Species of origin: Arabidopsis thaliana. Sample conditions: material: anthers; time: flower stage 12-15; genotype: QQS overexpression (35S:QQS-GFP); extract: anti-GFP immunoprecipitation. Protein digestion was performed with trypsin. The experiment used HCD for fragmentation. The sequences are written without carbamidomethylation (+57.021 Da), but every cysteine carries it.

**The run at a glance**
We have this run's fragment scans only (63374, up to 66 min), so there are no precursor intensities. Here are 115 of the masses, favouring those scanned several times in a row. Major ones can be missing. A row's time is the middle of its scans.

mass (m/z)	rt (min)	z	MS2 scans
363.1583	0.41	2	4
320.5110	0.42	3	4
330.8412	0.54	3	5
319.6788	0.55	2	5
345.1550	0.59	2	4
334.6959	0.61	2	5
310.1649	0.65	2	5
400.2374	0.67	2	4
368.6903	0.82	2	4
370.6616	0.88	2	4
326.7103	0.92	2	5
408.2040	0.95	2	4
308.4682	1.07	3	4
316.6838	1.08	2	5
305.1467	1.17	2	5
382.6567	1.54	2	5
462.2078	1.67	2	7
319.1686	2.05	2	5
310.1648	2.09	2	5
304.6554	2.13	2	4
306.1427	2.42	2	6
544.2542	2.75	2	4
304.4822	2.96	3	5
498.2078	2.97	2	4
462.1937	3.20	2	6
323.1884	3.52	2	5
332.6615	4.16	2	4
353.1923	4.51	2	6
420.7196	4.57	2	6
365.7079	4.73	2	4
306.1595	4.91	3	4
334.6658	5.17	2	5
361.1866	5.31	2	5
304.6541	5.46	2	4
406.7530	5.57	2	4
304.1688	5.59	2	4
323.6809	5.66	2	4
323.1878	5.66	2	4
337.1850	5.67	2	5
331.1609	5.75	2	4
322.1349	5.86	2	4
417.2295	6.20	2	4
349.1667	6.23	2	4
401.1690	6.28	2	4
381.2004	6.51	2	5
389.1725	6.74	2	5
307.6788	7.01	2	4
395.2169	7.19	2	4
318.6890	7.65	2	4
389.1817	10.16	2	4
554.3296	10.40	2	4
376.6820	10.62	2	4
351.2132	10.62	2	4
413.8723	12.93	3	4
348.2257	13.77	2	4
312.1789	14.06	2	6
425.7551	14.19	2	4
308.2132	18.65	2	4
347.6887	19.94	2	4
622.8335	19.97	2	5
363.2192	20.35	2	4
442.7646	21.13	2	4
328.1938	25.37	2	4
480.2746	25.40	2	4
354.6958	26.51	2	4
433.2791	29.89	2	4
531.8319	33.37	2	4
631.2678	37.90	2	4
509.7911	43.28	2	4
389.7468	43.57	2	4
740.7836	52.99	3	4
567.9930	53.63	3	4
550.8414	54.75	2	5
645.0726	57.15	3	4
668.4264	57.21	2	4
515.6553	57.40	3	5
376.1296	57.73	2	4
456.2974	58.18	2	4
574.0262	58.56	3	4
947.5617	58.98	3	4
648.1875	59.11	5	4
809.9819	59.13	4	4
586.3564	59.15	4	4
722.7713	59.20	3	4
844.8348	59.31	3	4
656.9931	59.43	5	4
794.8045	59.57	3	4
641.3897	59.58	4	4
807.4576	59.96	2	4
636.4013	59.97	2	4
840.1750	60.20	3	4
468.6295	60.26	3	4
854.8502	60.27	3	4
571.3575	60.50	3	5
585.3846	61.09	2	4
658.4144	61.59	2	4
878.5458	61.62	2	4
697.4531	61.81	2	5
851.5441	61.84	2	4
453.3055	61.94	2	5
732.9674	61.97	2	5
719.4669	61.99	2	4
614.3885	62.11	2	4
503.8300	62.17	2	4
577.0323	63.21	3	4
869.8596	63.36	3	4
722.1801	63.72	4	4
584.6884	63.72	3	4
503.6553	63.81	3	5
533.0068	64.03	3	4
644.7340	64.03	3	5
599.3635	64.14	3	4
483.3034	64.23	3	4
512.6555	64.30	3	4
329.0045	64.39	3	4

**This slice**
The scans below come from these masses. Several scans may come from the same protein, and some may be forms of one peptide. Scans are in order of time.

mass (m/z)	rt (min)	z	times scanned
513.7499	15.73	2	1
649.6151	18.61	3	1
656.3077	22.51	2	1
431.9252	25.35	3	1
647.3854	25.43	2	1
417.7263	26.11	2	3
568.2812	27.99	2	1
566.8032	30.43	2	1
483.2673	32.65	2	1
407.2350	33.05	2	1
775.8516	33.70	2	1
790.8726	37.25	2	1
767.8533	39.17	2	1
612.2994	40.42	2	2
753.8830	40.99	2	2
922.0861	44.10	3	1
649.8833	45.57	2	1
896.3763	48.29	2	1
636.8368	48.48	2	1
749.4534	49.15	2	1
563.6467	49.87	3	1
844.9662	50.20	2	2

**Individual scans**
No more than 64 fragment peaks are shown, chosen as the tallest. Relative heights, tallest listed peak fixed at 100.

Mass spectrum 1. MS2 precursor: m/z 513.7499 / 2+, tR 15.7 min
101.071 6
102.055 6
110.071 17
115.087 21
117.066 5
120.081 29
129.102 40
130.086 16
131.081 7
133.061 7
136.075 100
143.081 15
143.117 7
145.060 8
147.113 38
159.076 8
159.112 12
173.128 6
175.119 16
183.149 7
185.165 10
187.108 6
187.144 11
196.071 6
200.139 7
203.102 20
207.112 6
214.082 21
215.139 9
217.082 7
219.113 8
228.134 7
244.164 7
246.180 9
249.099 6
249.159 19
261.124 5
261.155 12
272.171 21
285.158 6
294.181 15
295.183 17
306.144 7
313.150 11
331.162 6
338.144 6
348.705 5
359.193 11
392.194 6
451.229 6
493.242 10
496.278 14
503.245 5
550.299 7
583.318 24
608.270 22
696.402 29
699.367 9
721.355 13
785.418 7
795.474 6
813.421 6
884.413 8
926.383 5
Assignments:
- a2, 115.087
- y1-H2O, 129.102
- y1-NH3, 130.086
- imm. Y, 136.075
- b2, 143.081
- y1, 147.113
- y2, 261.155
- b3, 306.144
- y3, 392.194
- y4, 493.242
- y5, 608.270
- y6, 721.355
- y7, 884.413
Match: AAYIDTMNK
How sure: 0.99

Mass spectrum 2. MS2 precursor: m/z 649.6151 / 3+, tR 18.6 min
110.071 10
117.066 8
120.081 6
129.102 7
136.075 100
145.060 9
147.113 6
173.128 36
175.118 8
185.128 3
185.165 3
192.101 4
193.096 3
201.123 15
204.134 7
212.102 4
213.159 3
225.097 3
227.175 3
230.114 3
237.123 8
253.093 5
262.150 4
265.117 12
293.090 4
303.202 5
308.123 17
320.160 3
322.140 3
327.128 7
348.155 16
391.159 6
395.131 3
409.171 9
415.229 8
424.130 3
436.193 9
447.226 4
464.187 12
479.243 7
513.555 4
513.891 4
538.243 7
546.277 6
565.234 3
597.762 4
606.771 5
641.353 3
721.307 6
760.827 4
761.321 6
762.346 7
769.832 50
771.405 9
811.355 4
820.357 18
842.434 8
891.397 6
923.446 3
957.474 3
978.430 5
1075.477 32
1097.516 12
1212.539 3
Assignments:
- imm. H, 110.071
- a2, 117.066
- imm. Y, 136.075
- b2, 145.060
- y1, 175.118
- internal-PN, 212.102
- internal-DH-CO, 225.097
- internal-YT-CO, 237.123
- internal-DH, 253.093
- internal-YT, 265.117
- b3, 308.123
- internal-GYT, 322.140
- internal-PND, 327.128
- b4-H2O, 391.159
- b4, 409.171
- internal-PNDH, 464.187
- y9^2, 538.243
- y4, 546.277
- y10-H2O^2, 597.762
- y10^2, 606.771
- y12^2, 721.307
- y13-H2O^2, 760.827
- y13-NH3^2, 761.321
- y6, 762.346
- y13^2, 769.832
- y14-H2O^2, 811.355
- y14^2, 820.357
- y7, 891.397
- y8, 978.430
- y9, 1075.477
- y10, 1212.539
Match: SGYTPNDHPSESEWNAR
How sure: 0.99

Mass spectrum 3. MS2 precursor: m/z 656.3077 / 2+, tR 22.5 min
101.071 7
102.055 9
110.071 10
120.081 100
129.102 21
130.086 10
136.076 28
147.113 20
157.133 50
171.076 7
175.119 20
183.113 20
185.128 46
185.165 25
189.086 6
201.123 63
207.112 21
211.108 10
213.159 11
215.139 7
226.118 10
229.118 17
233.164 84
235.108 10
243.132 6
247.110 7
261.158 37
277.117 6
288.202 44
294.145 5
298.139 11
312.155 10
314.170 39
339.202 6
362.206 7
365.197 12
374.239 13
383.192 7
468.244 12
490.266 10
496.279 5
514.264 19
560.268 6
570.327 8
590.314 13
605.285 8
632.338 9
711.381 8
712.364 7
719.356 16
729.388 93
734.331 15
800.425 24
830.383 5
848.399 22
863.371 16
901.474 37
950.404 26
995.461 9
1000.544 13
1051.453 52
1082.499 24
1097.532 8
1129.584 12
Assignments:
- imm. E, 102.055
- imm. F, 120.081
- y1, 175.119
- a2, 233.164
- b2, 261.158
- y2, 288.202
- y5-H2O^2, 294.145
- b3, 362.206
- y4, 490.266
- b5-H2O, 560.268
- y5, 605.285
- y6, 734.331
- y7, 863.371
- y8, 950.404
- y9, 1051.453
Match: FLTSEEDSDLR
How sure: 0.99
Probable co-eluting peptide: EVSFEESEGGIK [z=2] - y1 147.113, b2 229.118, y4 374.239, y6 590.314, y7 719.356, y8 848.399, y9 995.461, y10 1082.499

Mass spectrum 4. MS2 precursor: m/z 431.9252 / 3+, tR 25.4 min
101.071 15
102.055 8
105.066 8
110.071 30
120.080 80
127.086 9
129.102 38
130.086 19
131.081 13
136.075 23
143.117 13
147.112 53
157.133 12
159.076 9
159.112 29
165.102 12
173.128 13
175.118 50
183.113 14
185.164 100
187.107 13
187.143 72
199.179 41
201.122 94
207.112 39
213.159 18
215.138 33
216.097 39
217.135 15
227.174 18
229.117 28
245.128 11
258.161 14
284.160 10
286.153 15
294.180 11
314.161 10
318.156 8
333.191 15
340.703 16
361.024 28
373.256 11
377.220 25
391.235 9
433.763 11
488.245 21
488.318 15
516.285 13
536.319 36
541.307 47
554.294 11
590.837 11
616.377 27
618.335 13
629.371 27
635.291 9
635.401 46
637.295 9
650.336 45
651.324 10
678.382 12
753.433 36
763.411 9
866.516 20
Assignments:
- imm. Q, 101.071
- imm. H, 110.071
- y1, 175.118
- a2, 185.164
- b2, 213.159
- y6^2, 377.220
- y7^2, 433.763
- y4, 488.318
- y9^2, 541.307
- y10^2, 590.837
- y5, 616.377
- y6, 753.433
- y7, 866.516
Match: LVSQLHQSLLR
How sure: 0.99

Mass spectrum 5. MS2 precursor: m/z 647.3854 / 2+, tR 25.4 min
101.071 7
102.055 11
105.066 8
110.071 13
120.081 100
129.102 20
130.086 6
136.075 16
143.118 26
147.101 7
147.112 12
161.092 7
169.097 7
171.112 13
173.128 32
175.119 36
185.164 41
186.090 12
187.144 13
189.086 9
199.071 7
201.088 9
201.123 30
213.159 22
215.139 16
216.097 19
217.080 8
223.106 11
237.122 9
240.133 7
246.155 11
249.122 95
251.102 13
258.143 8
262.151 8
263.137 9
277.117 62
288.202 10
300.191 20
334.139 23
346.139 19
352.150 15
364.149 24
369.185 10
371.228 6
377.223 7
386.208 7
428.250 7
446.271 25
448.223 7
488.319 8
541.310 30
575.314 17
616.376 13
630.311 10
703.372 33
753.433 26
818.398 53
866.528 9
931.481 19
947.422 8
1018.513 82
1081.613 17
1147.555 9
Same neutral mass as scan 4, in a different charge state and at about the same time. Recurring here: that scan's b2, y1, y4, y5, y6, y6^2, y7 and y9^2.
Assignments:
- imm. Q, 101.071
- imm. H, 110.071
- y1, 175.119
- a2, 185.164
- b2, 213.159
- y2, 288.202
- b3, 300.191
- y6^2, 377.223
- b4, 428.250
- y4, 488.319
- y9^2, 541.310
- y5, 616.376
- y6, 753.433
- y7, 866.528
- y9, 1081.613
Match: LVSQLHQSLLR
How sure: 0.99
Probable co-eluting peptide: FESLDQESLAR [z=2] - y2 246.155, b2 277.117, b3 364.149, y4 446.271, y5 575.314, y6 703.372, y7 818.398, y8 931.481, y9 1018.513, y10 1147.555

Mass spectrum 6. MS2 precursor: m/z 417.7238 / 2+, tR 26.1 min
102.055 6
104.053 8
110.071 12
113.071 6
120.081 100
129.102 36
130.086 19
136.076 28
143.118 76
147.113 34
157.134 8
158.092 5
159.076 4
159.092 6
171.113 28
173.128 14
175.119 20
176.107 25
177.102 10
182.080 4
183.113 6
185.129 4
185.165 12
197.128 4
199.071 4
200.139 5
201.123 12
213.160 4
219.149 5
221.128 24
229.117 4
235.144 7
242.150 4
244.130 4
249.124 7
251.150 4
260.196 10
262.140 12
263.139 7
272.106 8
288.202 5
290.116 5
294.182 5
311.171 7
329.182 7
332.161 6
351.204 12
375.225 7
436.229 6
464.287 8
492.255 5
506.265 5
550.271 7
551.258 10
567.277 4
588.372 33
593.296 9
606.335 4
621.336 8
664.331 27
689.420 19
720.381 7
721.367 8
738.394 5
Assignments:
- imm. M, 104.053
- y1-H2O, 129.102
- y1-NH3, 130.086
- a2, 143.118
- y1, 147.113
- b2, 171.113
- b3, 242.150
- y2-H2O, 244.130
- y2, 262.140
- internal-ASM-H2O, 272.106
- internal-ASM, 290.116
- b4-H2O, 311.171
- b4, 329.182
- y3, 375.225
- y4, 506.265
- y5, 593.296
- y6, 664.331
Match: GLASMLDK
How sure: 0.99

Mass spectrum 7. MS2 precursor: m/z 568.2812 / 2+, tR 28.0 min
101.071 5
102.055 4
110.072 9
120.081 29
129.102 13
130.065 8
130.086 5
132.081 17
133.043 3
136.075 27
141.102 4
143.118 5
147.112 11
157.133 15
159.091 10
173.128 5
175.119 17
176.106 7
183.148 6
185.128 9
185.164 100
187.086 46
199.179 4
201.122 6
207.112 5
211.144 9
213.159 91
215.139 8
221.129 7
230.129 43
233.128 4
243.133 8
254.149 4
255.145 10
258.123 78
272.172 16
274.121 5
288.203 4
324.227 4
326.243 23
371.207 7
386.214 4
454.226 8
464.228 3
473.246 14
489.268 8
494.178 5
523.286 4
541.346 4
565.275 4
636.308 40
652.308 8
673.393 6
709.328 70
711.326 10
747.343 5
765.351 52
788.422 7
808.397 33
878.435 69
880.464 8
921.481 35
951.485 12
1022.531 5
Assignments:
- imm. E, 102.055
- imm. Y, 136.075
- imm. W, 159.091
- y1, 175.119
- a2, 230.129
- y2-NH3, 255.145
- b2, 258.123
- y2, 272.172
- b3, 371.207
- y3, 386.214
- y4, 473.246
- y5, 636.308
- y6-H2O, 747.343
- y6, 765.351
- y7, 878.435
Match: AWLEYSNPR
How sure: 0.99
Probable co-eluting peptide: LVLVGSTGTMR [z=2] - b2 213.159, b3 326.243, y4 464.228, y5 565.275, y6 652.308, y7 709.328, y8 808.397, y9 921.481

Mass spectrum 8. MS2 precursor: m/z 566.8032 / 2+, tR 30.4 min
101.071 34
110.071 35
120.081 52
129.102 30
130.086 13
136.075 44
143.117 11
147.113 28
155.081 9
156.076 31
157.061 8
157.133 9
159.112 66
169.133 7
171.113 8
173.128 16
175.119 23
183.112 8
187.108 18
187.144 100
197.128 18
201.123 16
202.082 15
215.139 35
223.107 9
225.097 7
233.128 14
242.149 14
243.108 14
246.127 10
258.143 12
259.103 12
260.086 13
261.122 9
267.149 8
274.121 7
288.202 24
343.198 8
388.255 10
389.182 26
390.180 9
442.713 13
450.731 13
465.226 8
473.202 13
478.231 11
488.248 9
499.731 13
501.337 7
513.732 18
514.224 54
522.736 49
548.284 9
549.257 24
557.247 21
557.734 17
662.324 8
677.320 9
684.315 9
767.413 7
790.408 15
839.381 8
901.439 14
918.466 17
Assignments:
- imm. Q, 101.071
- y1-H2O, 129.102
- y1-NH3, 130.086
- y1, 147.113
- a2, 187.144
- b2-H2O, 197.128
- b2, 215.139
- y2-H2O, 258.143
- b3, 343.198
- y7-H2O^2, 450.731
- y5, 677.320
- y6, 790.408
- y7-NH3, 901.439
- y7, 918.466
Match: TLQLQSWEK
How sure: 0.99

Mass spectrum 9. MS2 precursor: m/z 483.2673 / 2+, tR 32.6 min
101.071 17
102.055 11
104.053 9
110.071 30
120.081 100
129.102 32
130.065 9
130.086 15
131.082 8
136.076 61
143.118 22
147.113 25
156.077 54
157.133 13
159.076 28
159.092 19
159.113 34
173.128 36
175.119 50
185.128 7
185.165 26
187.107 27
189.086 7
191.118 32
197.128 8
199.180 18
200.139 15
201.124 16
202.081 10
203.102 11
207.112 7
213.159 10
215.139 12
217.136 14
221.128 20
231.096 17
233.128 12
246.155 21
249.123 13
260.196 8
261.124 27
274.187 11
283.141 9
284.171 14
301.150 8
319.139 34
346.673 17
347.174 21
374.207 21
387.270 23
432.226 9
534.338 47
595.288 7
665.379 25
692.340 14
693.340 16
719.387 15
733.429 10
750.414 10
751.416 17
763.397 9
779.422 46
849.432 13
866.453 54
Assignments:
- imm. M, 104.053
- imm. F, 120.081
- a2, 159.113
- y1, 175.119
- b2, 187.107
- y2, 274.187
- b3-H2O, 283.141
- b3, 301.150
- y3, 387.270
- y4, 534.338
- y5, 665.379
- b6, 692.340
- y6, 779.422
- y7-NH3, 849.432
- y7, 866.453
Match: VSNMFLVR
How sure: 0.99

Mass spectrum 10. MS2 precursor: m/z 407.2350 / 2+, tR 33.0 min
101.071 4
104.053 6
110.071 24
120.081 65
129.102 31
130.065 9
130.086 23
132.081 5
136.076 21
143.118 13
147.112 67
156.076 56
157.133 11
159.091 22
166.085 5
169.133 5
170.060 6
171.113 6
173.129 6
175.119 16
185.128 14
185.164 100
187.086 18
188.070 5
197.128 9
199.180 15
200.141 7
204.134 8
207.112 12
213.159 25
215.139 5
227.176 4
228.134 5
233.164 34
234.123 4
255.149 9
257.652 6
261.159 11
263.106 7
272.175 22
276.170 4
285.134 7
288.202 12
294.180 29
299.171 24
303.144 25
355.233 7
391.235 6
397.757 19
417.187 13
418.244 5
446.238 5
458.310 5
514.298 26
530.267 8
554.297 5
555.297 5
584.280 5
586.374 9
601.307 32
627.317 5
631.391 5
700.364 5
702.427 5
Assignments:
- imm. H, 110.071
- imm. F, 120.081
- y1, 156.076
- a2, 185.164
- b2, 213.159
- y2-H2O, 285.134
- internal-ALN, 299.171
- y2, 303.144
- y3, 417.187
- internal-ALNF, 446.238
- y4, 530.267
- y5-NH3, 584.280
- y5, 601.307
Match: LVALNFH
How sure: 0.99

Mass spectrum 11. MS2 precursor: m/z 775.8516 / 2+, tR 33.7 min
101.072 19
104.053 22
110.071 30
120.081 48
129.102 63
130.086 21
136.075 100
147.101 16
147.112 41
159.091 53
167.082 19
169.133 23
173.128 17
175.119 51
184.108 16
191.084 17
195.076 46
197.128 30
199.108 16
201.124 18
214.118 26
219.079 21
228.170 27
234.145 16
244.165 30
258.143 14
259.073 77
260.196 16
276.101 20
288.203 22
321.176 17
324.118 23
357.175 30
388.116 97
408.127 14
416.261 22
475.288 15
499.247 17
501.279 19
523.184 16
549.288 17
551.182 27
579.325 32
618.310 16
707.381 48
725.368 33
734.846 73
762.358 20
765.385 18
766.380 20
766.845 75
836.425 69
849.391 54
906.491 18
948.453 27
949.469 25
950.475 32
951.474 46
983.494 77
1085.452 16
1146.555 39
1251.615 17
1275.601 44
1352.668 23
Assignments:
- a1, 101.072
- imm. M, 104.053
- imm. F, 120.081
- imm. Y, 136.075
- y1, 175.119
- b2-NH3, 259.073
- b2, 276.101
- y2, 288.203
- b3-NH3, 388.116
- y3, 416.261
- b4-NH3, 551.182
- y4, 579.325
- y5, 707.381
- prec-H2O^2, 766.845
- y6, 836.425
- y7, 983.494
- y8, 1146.555
- y9, 1275.601
Match: QM[Oxidation]EYFEQYQLR
How sure: 0.99

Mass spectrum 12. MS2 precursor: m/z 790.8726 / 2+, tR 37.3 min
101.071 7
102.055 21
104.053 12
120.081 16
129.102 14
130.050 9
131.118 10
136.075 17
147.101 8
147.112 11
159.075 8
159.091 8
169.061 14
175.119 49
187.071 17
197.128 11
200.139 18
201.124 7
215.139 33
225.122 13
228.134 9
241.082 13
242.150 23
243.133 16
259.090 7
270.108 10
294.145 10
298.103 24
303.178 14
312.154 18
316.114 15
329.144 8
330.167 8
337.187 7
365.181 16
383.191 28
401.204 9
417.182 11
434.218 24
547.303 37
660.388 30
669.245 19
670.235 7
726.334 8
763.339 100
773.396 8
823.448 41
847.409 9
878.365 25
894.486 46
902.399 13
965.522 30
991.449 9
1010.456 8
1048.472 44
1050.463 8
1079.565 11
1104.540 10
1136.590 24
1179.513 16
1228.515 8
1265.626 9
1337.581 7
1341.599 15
Assignments:
- imm. Q, 101.071
- a1, 102.055
- imm. M, 104.053
- imm. Y, 136.075
- a2, 159.075
- b2-H2O, 169.061
- y1, 175.119
- b2, 187.071
- internal-EE-H2O, 241.082
- internal-EE, 259.090
- b3-H2O, 298.103
- y2, 303.178
- b3, 316.114
- y3, 434.218
- y4, 547.303
- y5, 660.388
- b7-H2O, 669.245
- b7-NH3, 670.235
- y6, 823.448
- y7, 894.486
- y8, 965.522
- y9, 1079.565
- y10, 1136.590
- y11, 1265.626
Match: EGEEGNAAYILMQR
How sure: 0.99

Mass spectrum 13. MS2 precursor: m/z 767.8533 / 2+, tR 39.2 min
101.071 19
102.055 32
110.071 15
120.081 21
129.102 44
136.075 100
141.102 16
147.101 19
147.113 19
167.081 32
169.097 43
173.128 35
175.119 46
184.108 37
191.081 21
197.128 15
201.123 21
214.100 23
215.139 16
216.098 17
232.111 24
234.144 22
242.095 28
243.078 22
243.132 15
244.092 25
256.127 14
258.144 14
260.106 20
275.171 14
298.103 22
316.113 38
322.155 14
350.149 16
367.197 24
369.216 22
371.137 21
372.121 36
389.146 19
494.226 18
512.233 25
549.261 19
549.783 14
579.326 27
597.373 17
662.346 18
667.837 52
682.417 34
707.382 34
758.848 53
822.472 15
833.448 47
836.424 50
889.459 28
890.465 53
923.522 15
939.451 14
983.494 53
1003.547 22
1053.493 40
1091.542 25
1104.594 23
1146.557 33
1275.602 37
Against scan 11, this peptide measures about 16.00 Da lighter. The peaks in common include scan 11's y1, y4, y5, y6, y7, y8 and y9. Moved by the same mass: that scan's b2 to 260.106.
Assignments:
- a1, 101.071
- imm. E, 102.055
- imm. F, 120.081
- imm. Y, 136.075
- y1, 175.119
- a2, 232.111
- b2-H2O, 242.095
- b2-NH3, 243.078
- b2, 260.106
- b3-H2O, 371.137
- b3-NH3, 372.121
- b3, 389.146
- y4, 579.326
- y5, 707.382
- prec-H2O^2, 758.848
- y6, 836.424
- y7, 983.494
- y8, 1146.557
- y9, 1275.602
Match: QMEYFEQYQLR
How sure: 0.99
Probable co-eluting peptide: LSPAINNYLSEASR [z=2] - b2 201.123, b4 369.216, y5 549.261, y6 662.346, y8 939.451, y9 1053.493

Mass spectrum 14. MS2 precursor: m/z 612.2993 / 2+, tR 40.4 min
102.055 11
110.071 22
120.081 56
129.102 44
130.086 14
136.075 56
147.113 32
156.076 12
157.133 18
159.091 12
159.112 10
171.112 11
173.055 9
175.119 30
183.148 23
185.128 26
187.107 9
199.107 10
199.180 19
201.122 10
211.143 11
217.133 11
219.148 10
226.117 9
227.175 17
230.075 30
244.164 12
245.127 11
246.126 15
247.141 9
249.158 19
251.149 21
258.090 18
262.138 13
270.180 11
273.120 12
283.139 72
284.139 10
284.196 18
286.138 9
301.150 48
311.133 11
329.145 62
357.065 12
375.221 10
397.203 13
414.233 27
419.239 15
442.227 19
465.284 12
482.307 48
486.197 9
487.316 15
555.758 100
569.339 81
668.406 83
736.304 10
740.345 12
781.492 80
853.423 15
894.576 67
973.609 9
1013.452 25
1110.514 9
Assignments:
- y1-H2O, 129.102
- y1-NH3, 130.086
- imm. Y, 136.075
- y1, 147.113
- a2, 183.148
- b2, 211.143
- y2, 262.138
- y3, 375.221
- internal-PCLD, 486.197
- y9^2, 555.758
- y6, 740.345
- y7, 853.423
- y8, 1013.452
- y9, 1110.514
Match: IPCLDSYLDK
How sure: 0.90

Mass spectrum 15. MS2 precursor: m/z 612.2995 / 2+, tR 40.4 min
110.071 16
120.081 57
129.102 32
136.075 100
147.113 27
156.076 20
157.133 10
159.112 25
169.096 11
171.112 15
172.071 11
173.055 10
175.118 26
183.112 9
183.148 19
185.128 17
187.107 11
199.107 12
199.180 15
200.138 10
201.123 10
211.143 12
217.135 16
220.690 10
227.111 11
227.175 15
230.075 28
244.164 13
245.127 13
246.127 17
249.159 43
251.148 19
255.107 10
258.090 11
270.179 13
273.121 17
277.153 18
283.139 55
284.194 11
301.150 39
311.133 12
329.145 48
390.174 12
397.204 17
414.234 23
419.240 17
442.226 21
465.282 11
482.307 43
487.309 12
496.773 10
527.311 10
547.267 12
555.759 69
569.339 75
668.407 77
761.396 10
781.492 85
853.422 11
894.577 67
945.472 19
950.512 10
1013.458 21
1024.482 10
The same precursor as scan 14 and at about the same time. Shared peaks include that scan's b2, y1, y7, y8 and y9^2.
Assignments:
- y1-H2O, 129.102
- imm. Y, 136.075
- y1, 147.113
- a2, 183.148
- b2, 211.143
- y9^2, 555.759
- y7, 853.422
- y8, 1013.458
Match: IPCLDSYLDK
How sure: 0.90

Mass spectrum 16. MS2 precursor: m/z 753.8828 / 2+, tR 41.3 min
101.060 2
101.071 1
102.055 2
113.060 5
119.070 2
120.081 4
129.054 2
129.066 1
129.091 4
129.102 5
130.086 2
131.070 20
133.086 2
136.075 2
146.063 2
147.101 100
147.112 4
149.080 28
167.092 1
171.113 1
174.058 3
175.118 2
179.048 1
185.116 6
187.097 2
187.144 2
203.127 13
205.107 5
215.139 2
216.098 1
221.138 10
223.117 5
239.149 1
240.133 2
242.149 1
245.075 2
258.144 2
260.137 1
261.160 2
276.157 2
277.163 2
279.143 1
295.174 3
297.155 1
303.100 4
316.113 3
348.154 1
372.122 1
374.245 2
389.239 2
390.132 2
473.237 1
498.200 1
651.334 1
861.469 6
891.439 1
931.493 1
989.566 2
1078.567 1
Assignments:
- imm. Q, 101.071
- imm. E, 102.055
- imm. F, 120.081
- y1-H2O, 129.102
- y1-NH3, 130.086
- a1, 146.063
- y1, 147.112
- b1, 174.058
- y2-H2O, 258.144
- y2, 276.157
- b2, 303.100
- b3-H2O, 372.122
- y3, 389.239
- b3, 390.132
- y5, 651.334
- y7, 861.469
- y8, 989.566
Match: [Acetyl]-MESQKPIFDLEK
How sure: 0.90

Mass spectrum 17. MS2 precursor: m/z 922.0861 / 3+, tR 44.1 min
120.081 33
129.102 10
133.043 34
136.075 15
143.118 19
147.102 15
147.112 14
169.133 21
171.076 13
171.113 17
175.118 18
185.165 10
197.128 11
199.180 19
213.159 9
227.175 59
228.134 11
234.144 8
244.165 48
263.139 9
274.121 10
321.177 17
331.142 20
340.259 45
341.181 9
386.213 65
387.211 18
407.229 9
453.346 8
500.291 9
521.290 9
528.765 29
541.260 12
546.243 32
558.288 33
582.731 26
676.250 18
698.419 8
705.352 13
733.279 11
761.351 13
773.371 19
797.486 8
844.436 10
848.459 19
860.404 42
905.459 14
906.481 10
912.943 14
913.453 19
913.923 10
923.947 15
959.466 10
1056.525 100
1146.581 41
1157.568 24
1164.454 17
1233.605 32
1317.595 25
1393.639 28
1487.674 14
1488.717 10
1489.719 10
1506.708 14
Assignments:
- imm. C(cam), 133.043
- imm. Y, 136.075
- a2, 143.118
- b2, 171.113
- y1, 175.118
- internal-GIG, 228.134
- b3, 331.142
- y3, 386.213
- y9^2, 528.765
- y4, 546.243
- b6, 676.250
- b7, 733.279
- y6, 773.371
- y7, 860.404
- y8, 959.466
- y9, 1056.525
- y10, 1157.568
- b11, 1164.454
- y11, 1317.595
Match: VACCGQGPYNGIGLCTPVSNLCPNR
How sure: 0.99

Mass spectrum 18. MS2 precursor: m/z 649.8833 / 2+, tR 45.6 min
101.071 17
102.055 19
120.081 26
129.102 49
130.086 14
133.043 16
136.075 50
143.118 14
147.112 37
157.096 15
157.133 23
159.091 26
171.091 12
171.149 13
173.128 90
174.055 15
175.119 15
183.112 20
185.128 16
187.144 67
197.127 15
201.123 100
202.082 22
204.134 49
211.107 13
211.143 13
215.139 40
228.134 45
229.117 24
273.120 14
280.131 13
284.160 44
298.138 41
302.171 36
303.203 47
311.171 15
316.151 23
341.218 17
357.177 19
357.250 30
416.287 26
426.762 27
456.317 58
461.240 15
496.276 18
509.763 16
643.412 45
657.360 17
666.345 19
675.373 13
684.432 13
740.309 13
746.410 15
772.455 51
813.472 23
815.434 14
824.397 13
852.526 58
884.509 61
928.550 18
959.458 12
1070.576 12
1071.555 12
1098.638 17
Assignments:
- imm. E, 102.055
- y1-H2O, 129.102
- y1-NH3, 130.086
- y1, 147.112
- a2, 173.128
- b2-H2O, 183.112
- b2, 201.123
- b3-H2O, 284.160
- b3, 302.171
- y4, 456.317
- y6, 684.432
- y7, 813.472
- y8, 884.509
- y10, 1098.638
Match: SITIAEVEPLVK
How sure: 0.99
Probable co-eluting peptide: TPVYTIASNAGVEGAVIVGK [z=3] - y2 204.134, y3 303.203, y4 416.287, b4 461.240, y7 643.412, b6 675.373, b7 746.410, y8 772.455, y10 928.550

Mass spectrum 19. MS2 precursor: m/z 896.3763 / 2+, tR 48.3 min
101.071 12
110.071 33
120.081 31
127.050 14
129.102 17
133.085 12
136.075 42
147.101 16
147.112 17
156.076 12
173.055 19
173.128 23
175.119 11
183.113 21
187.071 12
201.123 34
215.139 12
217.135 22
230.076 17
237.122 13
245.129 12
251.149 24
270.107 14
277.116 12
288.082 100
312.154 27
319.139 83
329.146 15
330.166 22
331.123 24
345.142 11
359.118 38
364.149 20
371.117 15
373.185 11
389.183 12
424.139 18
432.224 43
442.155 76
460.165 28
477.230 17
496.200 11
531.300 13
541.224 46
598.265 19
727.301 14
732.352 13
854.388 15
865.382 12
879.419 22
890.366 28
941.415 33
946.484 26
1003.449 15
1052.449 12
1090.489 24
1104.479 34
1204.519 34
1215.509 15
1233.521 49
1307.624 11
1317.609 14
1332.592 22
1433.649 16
Assignments:
- imm. H, 110.071
- imm. Y, 136.075
- b2, 173.055
- internal-TV-CO, 173.128
- internal-TV-H2O, 183.113
- internal-DA, 187.071
- internal-TV, 201.123
- internal-LH, 251.149
- b3, 288.082
- internal-TVE-H2O, 312.154
- y2, 319.139
- internal-TVE, 330.166
- a4, 331.123
- internal-GDAT, 345.142
- b4, 359.118
- y3, 432.224
- b5-H2O, 442.155
- b5, 460.165
- b6-H2O, 541.224
- y6, 854.388
- y7, 941.415
- y8, 1104.479
- y9-H2O, 1215.509
- y9, 1233.521
- y10, 1332.592
- y11, 1433.649
Match: N[Deamidated]GDATVEYSCYVLHY
How sure: 0.98

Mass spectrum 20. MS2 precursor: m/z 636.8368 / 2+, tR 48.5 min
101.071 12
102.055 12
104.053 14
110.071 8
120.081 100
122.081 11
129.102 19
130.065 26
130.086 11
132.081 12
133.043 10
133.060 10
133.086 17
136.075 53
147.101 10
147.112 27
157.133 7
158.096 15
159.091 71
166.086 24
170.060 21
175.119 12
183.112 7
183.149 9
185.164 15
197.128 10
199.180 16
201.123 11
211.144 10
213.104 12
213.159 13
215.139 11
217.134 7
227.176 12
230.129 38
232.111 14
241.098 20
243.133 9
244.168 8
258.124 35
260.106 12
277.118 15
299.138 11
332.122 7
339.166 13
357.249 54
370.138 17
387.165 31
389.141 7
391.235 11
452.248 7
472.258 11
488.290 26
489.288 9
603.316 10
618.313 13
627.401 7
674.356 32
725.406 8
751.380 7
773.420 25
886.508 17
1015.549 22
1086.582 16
Assignments:
- imm. E, 102.055
- imm. M, 104.053
- y1-H2O, 129.102
- y1-NH3, 130.086
- y1, 147.112
- imm. W, 159.091
- a2, 230.129
- b2, 258.124
- y3, 357.249
- b3, 387.165
- y4, 488.290
- y5, 603.316
- y6, 674.356
- y7, 773.420
- y8, 886.508
- y9, 1015.549
- y10, 1086.582
Match: WAELVADMPLK
How sure: 0.80
Runners-up: WAELVGEMPLK (0.20)
The evidence is split between these peptides.

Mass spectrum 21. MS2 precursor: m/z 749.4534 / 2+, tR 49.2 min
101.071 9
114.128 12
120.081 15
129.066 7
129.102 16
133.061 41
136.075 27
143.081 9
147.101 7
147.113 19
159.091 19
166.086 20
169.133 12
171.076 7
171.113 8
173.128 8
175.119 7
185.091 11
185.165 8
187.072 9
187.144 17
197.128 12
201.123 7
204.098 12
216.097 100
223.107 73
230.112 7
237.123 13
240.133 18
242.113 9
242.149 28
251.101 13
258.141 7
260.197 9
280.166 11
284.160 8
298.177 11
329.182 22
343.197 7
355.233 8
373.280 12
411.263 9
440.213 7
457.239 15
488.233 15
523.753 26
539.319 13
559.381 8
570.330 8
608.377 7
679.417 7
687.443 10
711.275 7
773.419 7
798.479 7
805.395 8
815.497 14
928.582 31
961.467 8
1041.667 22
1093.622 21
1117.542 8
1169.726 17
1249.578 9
Assignments:
- imm. Q, 101.071
- y1-H2O, 129.102
- y1, 147.113
- b2, 216.097
- y2, 260.197
- b3, 329.182
- internal-IQI, 355.233
- y3, 373.280
- b4-NH3, 440.213
- b4, 457.239
- y5, 559.381
- b5, 570.330
- y6, 687.443
- y7-NH3, 798.479
- y7, 815.497
- y8, 928.582
- y9, 1041.667
- y10, 1169.726
Match: TNIQILQQSVLLK
How sure: 0.99

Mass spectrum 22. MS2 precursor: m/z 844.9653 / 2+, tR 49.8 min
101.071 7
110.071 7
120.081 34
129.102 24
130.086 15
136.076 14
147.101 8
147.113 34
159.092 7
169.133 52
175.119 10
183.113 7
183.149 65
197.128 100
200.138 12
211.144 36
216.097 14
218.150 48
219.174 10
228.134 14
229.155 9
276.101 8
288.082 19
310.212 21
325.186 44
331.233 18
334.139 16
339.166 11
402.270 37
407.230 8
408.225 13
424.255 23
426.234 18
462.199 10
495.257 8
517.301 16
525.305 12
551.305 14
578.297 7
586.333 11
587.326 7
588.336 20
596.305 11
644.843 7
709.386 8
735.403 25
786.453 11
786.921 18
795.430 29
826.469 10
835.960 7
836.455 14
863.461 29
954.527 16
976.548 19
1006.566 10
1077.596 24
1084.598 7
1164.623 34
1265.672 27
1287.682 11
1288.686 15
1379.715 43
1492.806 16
Assignments:
- imm. Q, 101.071
- imm. F, 120.081
- y1-H2O, 129.102
- y1-NH3, 130.086
- y1, 147.113
- a2, 169.133
- internal-PI-CO, 183.149
- b2, 197.128
- y2-H2O, 200.138
- internal-PI, 211.144
- internal-NT, 216.097
- y2, 218.150
- internal-IN, 228.134
- b3, 310.212
- internal-PIN, 325.186
- y3, 331.233
- internal-FAD, 334.139
- y4, 402.270
- b4-NH3, 407.230
- b4, 424.255
- internal-PINT, 426.234
- internal-QFAD, 462.199
- y5, 517.301
- b5, 525.305
- y6, 588.336
- y7, 735.403
- y15-NH3^2, 786.921
- y15^2, 795.430
- b8, 826.469
- prec-H2O^2, 835.960
- prec-NH3^2, 836.455
- y8, 863.461
- b9, 954.527
- y9, 976.548
- y10, 1077.596
- y11, 1164.623
- y12, 1265.672
- y13, 1379.715
- y14, 1492.806
Match: VPINTSTIQFADALAK
How sure: 0.99

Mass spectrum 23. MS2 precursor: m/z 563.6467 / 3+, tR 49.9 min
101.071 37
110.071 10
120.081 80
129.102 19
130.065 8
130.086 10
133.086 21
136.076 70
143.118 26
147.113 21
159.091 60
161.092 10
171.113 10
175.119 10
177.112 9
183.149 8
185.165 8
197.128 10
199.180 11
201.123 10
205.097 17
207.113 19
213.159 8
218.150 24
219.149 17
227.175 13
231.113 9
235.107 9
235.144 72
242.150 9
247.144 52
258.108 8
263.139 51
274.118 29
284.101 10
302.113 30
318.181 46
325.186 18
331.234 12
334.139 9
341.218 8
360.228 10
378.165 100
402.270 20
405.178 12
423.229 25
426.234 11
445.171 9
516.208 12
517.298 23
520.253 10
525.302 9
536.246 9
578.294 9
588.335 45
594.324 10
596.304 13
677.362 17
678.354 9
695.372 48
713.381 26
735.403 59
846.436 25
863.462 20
The same neutral mass as scan 22, at another charge and at about the same time. Recurring here: scan 22's y1, y2, y3, y4, y5, y6, y7 and y8.
Assignments:
- imm. Q, 101.071
- imm. F, 120.081
- y1-H2O, 129.102
- y1-NH3, 130.086
- y1, 147.113
- b2, 197.128
- y2-NH3, 201.123
- y2, 218.150
- internal-ADA, 258.108
- internal-PIN, 325.186
- y3, 331.234
- internal-FAD, 334.139
- y4, 402.270
- internal-FADA, 405.178
- y8-H2O^2, 423.229
- internal-PINT, 426.234
- y5, 517.298
- b5, 525.302
- y6, 588.335
- b6-H2O, 594.324
- b7-H2O, 695.372
- b7, 713.381
- y7, 735.403
- y8-NH3, 846.436
- y8, 863.462
Match: VPINTSTIQFADALAK
How sure: 0.99

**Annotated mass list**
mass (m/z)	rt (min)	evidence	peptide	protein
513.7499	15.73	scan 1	AAYIDTMNK	VPS52 (or a close relative)
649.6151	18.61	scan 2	SGYTPNDHPSESEWNAR	GSH2
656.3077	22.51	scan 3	FLTSEEDSDLR	INVE
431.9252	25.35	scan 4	LVSQLHQSLLR	GSH2
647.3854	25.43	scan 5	LVSQLHQSLLR	GSH2
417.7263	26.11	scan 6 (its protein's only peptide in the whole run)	GLASMLDK	CKB2 (rests on one peptide)
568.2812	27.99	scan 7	AWLEYSNPR	GSH2
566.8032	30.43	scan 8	TLQLQSWEK	INVE (or a close relative)
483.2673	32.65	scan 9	VSNMFLVR	GSH2
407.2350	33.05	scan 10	LVALNFH	INVE
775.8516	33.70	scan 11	QM[Oxidation]EYFEQYQLR	LTL1
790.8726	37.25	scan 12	EGEEGNAAYILMQR	GSH2
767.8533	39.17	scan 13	QMEYFEQYQLR	LTL1
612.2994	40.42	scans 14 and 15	IPCLDSYLDK	VPS52 (or a close relative)
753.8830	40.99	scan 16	[Acetyl]-MESQKPIFDLEK	GSH2
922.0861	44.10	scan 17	VACCGQGPYNGIGLCTPVSNLCPNR	LTL1
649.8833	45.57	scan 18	SITIAEVEPLVK	VPS52
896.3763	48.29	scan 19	N[Deamidated]GDATVEYSCYVLHY	DIR20
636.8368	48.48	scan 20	WAELVADMPLK (uncertain)	INVE, if the peptide is right
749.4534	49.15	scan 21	TNIQILQQSVLLK	VPS52
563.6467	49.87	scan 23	VPINTSTIQFADALAK	GSH2
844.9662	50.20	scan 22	VPINTSTIQFADALAK	GSH2

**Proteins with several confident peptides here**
- Scans 1, 14, 15, 18 and 21: 4 peptides of Vacuolar protein sorting-associated protein 52 A (VPS52, Q94KD3). These scans cover residues 246-258, 279-287, 448-457 and 617-628 of its 707 residues. 2 of the peptides could also come from a close relative.
- Scans 2, 4, 5, 7, 9, 12, 16, 22 and 23: 7 peptides of Glutathione synthetase, chloroplastic (GSH2, P46416). These scans cover residues 62-73, 223-233, 246-270, 336-352, 453-466 and 471-478 of its 539 residues.
- Scans 3, 8 and 10: 3 peptides of Alkaline/neutral invertase E, chloroplastic (INVE, Q9FK88). These scans cover residues 198-206, 359-365 and 581-591 of its 617 residues. 1 of the peptides could also come from a close relative. Scan 20 may belong here too.
- Scans 11, 13 and 17: 2 peptides of GDSL esterase/lipase LTL1 (LTL1, Q9M8Y5). These scans cover residues 132-142 and 295-319 of its 366 residues.